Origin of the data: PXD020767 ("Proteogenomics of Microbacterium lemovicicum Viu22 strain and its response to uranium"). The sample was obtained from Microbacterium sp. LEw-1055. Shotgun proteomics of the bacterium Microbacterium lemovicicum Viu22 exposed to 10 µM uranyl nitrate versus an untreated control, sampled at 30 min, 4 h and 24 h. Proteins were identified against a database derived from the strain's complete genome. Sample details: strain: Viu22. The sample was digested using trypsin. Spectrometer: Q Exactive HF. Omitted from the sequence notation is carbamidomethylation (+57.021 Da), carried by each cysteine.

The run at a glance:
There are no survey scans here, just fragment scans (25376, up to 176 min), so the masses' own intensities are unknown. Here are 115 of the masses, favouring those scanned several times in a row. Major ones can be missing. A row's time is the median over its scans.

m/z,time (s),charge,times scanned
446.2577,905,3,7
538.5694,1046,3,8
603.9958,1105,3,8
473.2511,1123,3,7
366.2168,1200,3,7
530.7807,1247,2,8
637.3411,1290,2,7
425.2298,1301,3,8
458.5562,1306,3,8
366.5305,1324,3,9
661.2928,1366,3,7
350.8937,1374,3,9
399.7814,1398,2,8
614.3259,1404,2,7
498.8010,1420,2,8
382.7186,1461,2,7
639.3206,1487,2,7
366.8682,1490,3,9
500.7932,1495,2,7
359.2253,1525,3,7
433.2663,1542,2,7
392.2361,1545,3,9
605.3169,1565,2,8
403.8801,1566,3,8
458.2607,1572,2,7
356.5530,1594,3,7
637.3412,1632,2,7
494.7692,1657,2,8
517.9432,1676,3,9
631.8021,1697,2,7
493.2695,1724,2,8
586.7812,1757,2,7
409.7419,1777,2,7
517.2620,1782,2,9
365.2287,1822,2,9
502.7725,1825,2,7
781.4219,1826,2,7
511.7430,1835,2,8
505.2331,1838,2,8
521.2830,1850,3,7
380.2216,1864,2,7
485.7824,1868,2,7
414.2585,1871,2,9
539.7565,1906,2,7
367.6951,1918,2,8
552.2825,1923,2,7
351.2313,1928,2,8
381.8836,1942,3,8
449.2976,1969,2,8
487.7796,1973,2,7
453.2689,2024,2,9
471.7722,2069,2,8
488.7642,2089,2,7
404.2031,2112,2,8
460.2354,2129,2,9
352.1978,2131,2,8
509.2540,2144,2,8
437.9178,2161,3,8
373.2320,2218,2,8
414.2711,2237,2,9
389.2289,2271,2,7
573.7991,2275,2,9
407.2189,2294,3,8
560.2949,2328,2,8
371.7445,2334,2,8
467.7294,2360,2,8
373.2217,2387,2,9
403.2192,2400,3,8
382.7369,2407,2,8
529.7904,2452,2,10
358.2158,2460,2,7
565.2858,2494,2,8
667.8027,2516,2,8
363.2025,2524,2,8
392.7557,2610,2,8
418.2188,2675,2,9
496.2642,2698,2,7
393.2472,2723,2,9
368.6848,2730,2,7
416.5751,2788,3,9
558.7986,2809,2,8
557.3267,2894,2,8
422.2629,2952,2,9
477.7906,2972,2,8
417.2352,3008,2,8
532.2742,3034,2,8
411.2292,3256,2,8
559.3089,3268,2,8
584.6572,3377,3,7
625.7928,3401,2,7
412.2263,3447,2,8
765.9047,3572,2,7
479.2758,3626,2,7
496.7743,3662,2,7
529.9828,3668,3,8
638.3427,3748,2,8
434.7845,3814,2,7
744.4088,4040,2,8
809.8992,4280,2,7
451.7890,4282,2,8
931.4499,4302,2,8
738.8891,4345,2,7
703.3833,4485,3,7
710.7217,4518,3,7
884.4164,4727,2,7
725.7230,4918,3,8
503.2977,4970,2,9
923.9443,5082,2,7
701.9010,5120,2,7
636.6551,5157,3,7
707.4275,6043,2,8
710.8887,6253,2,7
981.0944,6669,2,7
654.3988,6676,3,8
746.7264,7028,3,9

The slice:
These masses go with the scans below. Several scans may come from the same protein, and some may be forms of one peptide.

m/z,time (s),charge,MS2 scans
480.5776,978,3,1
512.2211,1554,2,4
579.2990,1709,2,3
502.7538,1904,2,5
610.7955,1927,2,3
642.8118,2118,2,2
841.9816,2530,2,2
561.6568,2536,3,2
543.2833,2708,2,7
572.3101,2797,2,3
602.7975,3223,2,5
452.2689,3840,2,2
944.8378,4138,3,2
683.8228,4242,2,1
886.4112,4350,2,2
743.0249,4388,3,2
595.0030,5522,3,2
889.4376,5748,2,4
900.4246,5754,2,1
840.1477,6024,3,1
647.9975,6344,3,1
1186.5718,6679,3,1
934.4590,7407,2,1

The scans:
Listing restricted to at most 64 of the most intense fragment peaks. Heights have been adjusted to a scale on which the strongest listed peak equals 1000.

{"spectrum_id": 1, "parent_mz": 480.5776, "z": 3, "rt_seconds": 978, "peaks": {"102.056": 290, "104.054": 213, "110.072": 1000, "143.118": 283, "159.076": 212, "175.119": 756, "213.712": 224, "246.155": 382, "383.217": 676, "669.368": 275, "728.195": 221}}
Labelled peaks:
y1	175.12
y2	246.16
y3	383.22
b7	669.37
imm(E)	102.06
imm(M)	104.05
imm(H)	110.07
Peptide: GGIVRGEMEQHAR - high

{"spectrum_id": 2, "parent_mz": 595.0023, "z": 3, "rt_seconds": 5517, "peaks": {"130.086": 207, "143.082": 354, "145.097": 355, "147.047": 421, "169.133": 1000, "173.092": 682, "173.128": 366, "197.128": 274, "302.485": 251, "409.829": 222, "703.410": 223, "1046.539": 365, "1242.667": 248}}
Labelled peaks:
y6	703.41
y9	1046.54
y11	1242.67
b2	143.08
y1-17	130.09
Peptide: AATALLPVLDDLSRAEK - high

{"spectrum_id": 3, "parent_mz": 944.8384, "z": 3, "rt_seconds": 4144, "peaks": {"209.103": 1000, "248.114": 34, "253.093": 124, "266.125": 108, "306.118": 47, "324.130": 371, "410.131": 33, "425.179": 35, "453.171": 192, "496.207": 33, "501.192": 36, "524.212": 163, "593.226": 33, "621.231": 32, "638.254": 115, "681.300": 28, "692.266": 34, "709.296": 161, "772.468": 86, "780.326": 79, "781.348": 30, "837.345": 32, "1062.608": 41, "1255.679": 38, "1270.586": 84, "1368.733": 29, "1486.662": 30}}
Labelled peaks:
y7	772.47
y20(2+)	1062.61
b2	209.10
b3	324.13
b4	453.17
b5	524.21
b6	638.25
b7	709.30
b8	780.33
b9	837.35
y11-17	1255.68
b3-18	306.12
b6-17	621.23
b7-17	692.27
a4	425.18
internal HD	253.09
Peptide: AHDEANAAGIGDLVLINETRPLSATKR - high

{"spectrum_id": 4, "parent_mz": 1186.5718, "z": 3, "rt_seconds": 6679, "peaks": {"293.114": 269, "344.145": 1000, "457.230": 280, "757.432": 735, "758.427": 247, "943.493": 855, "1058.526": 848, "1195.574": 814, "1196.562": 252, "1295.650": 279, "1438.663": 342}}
Labelled peaks:
y8	757.43
y10	943.49
y11	1058.53
y12	1195.57
y14	1438.66
b3	344.15
b4	457.23
b11	1295.65
internal YE	293.11
Peptide: (ac)-SDVLIDRPELDSLGQYEFGWHDADAAGALAQR - high

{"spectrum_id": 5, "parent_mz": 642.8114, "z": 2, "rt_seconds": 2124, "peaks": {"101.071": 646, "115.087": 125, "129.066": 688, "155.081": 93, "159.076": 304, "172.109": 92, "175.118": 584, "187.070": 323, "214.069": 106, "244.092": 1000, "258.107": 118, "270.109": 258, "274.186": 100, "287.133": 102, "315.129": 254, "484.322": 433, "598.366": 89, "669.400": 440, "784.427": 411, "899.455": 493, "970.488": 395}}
Labelled peaks:
y1	175.12
y2	274.19
y4	484.32
y5	598.37
y6	669.40
y7	784.43
y8	899.46
y9	970.49
b2	129.07
b3	244.09
b4	315.13
a2	101.07
a4	287.13
internal AD-28	159.08
internal AD	187.07
internal ADA	258.11
Peptide: GADAADDANPIVR - very high

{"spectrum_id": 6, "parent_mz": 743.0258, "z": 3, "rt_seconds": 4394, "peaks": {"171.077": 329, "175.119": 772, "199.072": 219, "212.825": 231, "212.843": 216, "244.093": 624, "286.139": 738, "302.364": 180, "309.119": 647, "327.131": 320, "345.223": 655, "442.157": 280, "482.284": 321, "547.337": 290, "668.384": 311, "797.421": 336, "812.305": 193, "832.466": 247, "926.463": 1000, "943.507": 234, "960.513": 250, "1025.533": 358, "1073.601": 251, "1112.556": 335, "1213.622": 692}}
Labelled peaks:
y1	175.12
y3	345.22
y4	482.28
y6	668.38
y7	797.42
y8	926.46
y9	1025.53
y10	1112.56
y11	1213.62
b2-17	199.07
b3-17	327.13
b4-17	442.16
b8-18	812.31
internal QD	244.09
Peptide: QSQDQAGDLATSVEESVHGIR - high
Source protein: ABC transporter (DC432_00015, A0A2T7WXD9, Microbacterium testaceum)
Further peaks fit a co-eluting peptide: DGLQIQGLDKFPR (2+), giving b3 286.14, y4 547.34, y7 832.47, y9 1073.60

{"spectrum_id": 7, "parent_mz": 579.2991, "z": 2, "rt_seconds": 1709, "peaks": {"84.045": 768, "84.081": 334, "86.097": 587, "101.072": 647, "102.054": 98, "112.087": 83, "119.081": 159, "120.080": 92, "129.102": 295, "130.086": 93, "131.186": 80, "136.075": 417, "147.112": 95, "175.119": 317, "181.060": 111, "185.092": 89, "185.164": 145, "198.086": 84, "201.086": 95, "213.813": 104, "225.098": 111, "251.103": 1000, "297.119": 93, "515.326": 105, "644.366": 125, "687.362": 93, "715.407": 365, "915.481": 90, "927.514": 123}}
Labelled peaks:
y1	175.12
y4	515.33
y5	644.37
y6	715.41
y8	915.48
b2-18	225.10
b3-17	297.12
a1	101.07
imm(E-18)	84.05
imm(L/I)	86.10
imm(E)	102.05
imm(R-17)	112.09
Peptide: QNAEAEQVLR - very high

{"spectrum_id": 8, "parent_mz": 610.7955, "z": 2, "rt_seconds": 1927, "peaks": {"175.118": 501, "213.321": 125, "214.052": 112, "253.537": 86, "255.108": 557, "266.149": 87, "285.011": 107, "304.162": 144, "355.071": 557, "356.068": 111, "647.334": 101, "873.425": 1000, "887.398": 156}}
Labelled peaks:
y1	175.12
y2	304.16
y5	647.33
y7	873.43
Peptide: VTM(ox)PELTEER - high

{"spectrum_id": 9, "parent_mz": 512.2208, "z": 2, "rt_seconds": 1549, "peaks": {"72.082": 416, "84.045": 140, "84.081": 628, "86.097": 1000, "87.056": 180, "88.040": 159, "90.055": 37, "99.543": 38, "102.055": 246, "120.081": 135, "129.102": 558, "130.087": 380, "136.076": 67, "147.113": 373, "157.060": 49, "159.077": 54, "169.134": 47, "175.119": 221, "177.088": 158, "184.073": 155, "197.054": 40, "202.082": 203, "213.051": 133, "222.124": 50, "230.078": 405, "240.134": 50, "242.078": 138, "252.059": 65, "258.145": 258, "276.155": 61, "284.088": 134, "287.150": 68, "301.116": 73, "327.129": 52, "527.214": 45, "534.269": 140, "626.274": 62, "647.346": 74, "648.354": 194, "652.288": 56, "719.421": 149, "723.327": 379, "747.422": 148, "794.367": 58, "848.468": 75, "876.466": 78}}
Labelled peaks: no assignments
Peptide: unassigned

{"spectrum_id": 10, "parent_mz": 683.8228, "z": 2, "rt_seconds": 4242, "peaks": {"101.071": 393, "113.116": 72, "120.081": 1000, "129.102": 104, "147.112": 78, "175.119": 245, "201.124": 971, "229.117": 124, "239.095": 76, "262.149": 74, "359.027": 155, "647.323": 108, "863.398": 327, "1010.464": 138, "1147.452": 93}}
Labelled peaks:
y1	175.12
y2	262.15
y5	647.32
y7	863.40
y8	1010.46
b2	229.12
a2	201.12
imm(Q)	101.07
imm(F)	120.08
Peptide: DIQFSEAQWSR - very high

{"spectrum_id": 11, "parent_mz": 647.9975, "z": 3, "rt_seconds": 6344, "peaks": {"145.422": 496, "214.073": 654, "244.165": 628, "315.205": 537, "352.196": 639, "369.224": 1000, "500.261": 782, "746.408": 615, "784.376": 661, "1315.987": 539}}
Labelled peaks:
y3	369.22
y4	500.26
y6	746.41
b7	784.38
y3-17	352.20
Peptide: VPTDEEIQAAAAVFMPPR - low

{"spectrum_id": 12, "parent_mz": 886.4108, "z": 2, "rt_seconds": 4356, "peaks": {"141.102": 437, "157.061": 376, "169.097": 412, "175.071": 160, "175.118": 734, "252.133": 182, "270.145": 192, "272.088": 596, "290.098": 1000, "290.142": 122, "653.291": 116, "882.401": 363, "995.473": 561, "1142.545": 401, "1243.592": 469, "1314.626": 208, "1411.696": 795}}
Labelled peaks:
y1	175.12
y2	290.14
y5	653.29
y7	882.40
y8	995.47
y9	1142.55
y10	1243.59
y11	1314.63
y12	1411.70
b2	175.07
b3	290.10
b2-18	157.06
b3-18	272.09
internal AP-28	141.10
internal AP	169.10
internal PAT-18	252.13
internal PAT	270.15
Peptide: SSDAPATFLTQEAYDR - very high

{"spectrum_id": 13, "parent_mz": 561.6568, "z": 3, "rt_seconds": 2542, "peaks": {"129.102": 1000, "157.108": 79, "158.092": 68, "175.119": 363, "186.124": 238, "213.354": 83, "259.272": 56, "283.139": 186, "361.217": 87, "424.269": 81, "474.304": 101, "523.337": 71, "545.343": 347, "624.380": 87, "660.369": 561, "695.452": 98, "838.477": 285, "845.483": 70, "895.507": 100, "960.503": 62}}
Labelled peaks:
y1	175.12
y3	361.22
y4	474.30
y5	545.34
y6	660.37
y8	845.48
y9	960.50
b4	424.27
b5	523.34
b6	624.38
b8	838.48
b9	895.51
y1-18	157.11
y1-17	158.09
internal GK	186.12
Peptide: RPGIVTVDGKDAISVR - very high

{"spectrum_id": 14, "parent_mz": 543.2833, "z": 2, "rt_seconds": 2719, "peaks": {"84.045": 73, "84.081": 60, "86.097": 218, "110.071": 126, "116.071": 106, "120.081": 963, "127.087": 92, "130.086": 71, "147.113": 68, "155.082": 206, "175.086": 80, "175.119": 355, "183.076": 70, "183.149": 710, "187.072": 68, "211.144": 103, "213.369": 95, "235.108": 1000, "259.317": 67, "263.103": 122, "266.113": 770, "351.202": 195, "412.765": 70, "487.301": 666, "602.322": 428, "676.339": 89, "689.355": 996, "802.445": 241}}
Labelled peaks:
y1	175.12
y4	487.30
y5	602.32
y6	689.36
y7	802.45
b2	187.07
b3-18	266.11
internal GP-28	127.09
internal GP	155.08
internal PL-28	183.15
internal PL	211.14
imm(E-18)	84.05
imm(L/I)	86.10
Peptide: EGPLSDVNVR - very high

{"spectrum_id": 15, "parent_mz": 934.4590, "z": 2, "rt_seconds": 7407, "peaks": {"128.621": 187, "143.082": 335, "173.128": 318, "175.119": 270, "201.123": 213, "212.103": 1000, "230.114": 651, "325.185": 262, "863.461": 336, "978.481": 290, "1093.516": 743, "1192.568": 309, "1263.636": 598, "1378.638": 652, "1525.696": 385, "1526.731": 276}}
Labelled peaks:
y1	175.12
y7	863.46
y8	978.48
y9	1093.52
y10	1192.57
y11	1263.64
y12	1378.64
y13	1525.70
b2	143.08
b3	230.11
b3-18	212.10
b4-18	325.19
internal SL-28	173.13
internal SL	201.12
Peptide: AASLFDAVDDFEVEALR - very high

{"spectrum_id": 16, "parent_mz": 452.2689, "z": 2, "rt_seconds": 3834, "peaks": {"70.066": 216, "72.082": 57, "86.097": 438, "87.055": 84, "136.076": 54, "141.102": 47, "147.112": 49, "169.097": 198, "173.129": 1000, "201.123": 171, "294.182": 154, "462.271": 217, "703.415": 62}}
Labelled peaks:
y1	147.11
y2	294.18
y4	462.27
y7	703.42
b2	201.12
a2	173.13
internal PA-28	141.10
internal PA	169.10
imm(P)	70.07
imm(L/I)	86.10
Peptide: SLAGIPAFK - very high

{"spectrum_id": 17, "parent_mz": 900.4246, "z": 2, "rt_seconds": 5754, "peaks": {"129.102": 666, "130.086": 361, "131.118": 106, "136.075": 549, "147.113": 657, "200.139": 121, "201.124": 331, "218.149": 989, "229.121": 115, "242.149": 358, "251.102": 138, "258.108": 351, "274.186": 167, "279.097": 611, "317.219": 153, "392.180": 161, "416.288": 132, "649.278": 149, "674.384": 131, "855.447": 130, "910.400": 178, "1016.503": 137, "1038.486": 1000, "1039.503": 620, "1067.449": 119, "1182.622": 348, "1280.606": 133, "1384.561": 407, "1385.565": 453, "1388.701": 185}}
Labelled peaks:
y1	147.11
y2	218.15
y3	317.22
y4	416.29
y10	1038.49
y12	1280.61
b2	279.10
b3	392.18
b5	649.28
b9	1067.45
b12	1384.56
y1-18	129.10
y1-17	130.09
y2-18	200.14
y2-17	201.12
a2	251.10
internal IQ	242.15
internal QE	258.11
imm(Y)	136.08
b12 13C	1385.57
Peptide: YDIQEIPADMADVVAK with a sodium ion in place of a proton (+21.982 Da) (unlocalised) - high

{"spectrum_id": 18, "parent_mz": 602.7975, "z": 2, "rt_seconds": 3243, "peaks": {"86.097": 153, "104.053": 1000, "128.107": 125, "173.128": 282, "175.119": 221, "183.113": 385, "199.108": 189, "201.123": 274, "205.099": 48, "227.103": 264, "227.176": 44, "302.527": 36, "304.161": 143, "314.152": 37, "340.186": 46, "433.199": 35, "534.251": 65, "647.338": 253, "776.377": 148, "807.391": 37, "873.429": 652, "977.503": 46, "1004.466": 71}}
Against scan 8, the neutral mass is about 16.00 Da lighter. Shared peaks include that scan's y1, y2, y5 and y7.
Labelled peaks:
y1	175.12
y2	304.16
y3	433.20
y4	534.25
y5	647.34
y6	776.38
y7	873.43
y8	1004.47
b2	201.12
b2-18	183.11
b3-18	314.15
a2	173.13
internal PE-28	199.11
internal PE	227.10
internal PEL	340.19
imm(L/I)	86.10
imm(M)	104.05
Peptide: VTMPELTEER - very high

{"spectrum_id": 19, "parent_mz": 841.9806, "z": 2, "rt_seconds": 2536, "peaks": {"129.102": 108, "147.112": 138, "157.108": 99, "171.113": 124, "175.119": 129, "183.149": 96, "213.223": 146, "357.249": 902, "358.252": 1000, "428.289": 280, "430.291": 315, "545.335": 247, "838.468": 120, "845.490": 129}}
The same neutral mass as scan 13, at another charge and at about the same time. Shared peaks include that scan's b8, y1, y5 and y8.
Labelled peaks:
y1	175.12
y5	545.34
y8	845.49
b8	838.47
y1-18	157.11
Peptide: RPGIVTVDGKDAISVR - low

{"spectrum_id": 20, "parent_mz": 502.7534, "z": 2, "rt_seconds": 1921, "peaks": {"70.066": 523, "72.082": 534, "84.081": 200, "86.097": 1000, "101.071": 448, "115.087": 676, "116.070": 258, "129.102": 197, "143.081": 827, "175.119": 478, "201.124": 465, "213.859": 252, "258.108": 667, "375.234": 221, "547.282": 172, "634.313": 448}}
Labelled peaks:
y1	175.12
y3	375.23
y5	547.28
y6	634.31
b2	143.08
b3	258.11
a2	115.09
internal IS	201.12
imm(L/I)	86.10
Peptide: AADISGDLSR - very high

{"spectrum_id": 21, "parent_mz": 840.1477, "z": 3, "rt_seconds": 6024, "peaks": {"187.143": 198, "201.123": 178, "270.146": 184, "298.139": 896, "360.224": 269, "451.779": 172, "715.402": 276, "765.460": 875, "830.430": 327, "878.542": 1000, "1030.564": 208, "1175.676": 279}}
Labelled peaks:
y3	360.22
y7	715.40
y8	830.43
y10	1030.56
b7	765.46
b8	878.54
b11	1175.68
internal VT	201.12
internal PAE	298.14
Peptide: IGRLPIDIPAEVTITVDGQAVNVK - high

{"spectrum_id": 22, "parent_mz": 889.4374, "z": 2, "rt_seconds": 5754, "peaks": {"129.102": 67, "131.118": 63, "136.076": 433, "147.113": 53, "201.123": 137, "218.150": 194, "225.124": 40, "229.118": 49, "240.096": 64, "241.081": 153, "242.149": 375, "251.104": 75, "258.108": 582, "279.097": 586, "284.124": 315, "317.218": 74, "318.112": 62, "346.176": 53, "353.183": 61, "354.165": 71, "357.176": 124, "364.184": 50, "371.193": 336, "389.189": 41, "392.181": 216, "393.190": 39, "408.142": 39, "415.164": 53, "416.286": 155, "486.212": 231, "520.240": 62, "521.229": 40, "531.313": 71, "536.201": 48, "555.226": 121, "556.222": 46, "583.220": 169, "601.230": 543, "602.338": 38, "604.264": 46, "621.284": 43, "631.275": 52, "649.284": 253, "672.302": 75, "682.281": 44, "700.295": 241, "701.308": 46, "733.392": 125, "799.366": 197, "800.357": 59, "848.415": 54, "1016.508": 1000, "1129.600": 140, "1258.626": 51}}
Relative to scan 17, this peptide measures about 21.97 Da lighter. Recurring here: that scan's b2, b3, b5, y1, y2, y3 and y4. Moved by the same mass: that scan's y10 to 1016.51, y12 to 1258.63.
Labelled peaks:
y1	147.11
y2	218.15
y3	317.22
y4	416.29
y5	531.31
y7	733.39
y8	848.42
y10	1016.51
y11	1129.60
y12	1258.63
b2	279.10
b3	392.18
b4	520.24
b5	649.28
y1-18	129.10
y2-17	201.12
b5-18	631.28
a2	251.10
a3	364.18
a5	621.28
internal DI	229.12
internal QE-18	240.10
internal IQ	242.15
internal QE	258.11
internal PAD	284.12
internal ADM	318.11
internal IQE-18	353.18
internal DIQ	357.18
internal IQE	371.19
internal PADM	415.16
internal PADMAD	601.23
imm(Y)	136.08
Peptide: YDIQEIPADMADVVAK - very high

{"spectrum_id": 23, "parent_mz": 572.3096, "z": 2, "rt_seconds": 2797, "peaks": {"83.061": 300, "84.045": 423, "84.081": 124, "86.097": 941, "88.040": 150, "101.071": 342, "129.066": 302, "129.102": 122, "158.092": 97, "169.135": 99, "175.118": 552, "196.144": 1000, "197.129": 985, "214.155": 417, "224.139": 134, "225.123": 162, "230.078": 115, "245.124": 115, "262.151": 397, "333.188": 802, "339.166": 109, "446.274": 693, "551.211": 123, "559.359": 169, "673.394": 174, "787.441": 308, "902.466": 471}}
Labelled peaks:
y1	175.12
y2	262.15
y3	333.19
y4	446.27
y5	559.36
y6	673.39
y7	787.44
y8	902.47
y1-17	158.09
y2-17	245.12
b2-18	224.14
b2-17	225.12
b3-18	339.17
a1	101.07
a2	214.16
internal DN	230.08
imm(Q-17)	84.05
imm(L/I)	86.10
imm(D)	88.04
Peptide: QLDNNLLASR - very high

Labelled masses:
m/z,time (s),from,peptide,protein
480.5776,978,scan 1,GGIVRGEMEQHAR,-
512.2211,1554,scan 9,not assigned,-
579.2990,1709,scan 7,QNAEAEQVLR,-
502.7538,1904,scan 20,AADISGDLSR,-
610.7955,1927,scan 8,VTM(ox)PELTEER,-
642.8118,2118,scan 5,GADAADDANPIVR,-
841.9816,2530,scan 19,RPGIVTVDGKDAISVR (uncertain),-
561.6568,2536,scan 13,RPGIVTVDGKDAISVR,-
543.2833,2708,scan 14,EGPLSDVNVR,-
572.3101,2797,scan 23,QLDNNLLASR,-
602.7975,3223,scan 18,VTMPELTEER,-
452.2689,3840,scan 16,SLAGIPAFK,-
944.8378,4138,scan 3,AHDEANAAGIGDLVLINETRPLSATKR,-
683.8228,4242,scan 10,DIQFSEAQWSR,-
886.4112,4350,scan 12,SSDAPATFLTQEAYDR,-
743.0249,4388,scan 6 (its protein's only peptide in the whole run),QSQDQAGDLATSVEESVHGIR,ABC transporter (A0A2T7WXD9) (rests on one peptide)
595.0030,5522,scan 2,AATALLPVLDDLSRAEK,-
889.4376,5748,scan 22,YDIQEIPADMADVVAK,-
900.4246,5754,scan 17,YDIQEIPADMADVVAK with a sodium ion in place of a proton (+21.982 Da) (unlocalised),-
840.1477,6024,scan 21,IGRLPIDIPAEVTITVDGQAVNVK,-
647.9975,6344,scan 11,VPTDEEIQAAAAVFMPPR (uncertain),-
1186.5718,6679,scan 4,(ac)-SDVLIDRPELDSLGQYEFGWHDADAAGALAQR,-
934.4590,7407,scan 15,AASLFDAVDDFEVEALR,-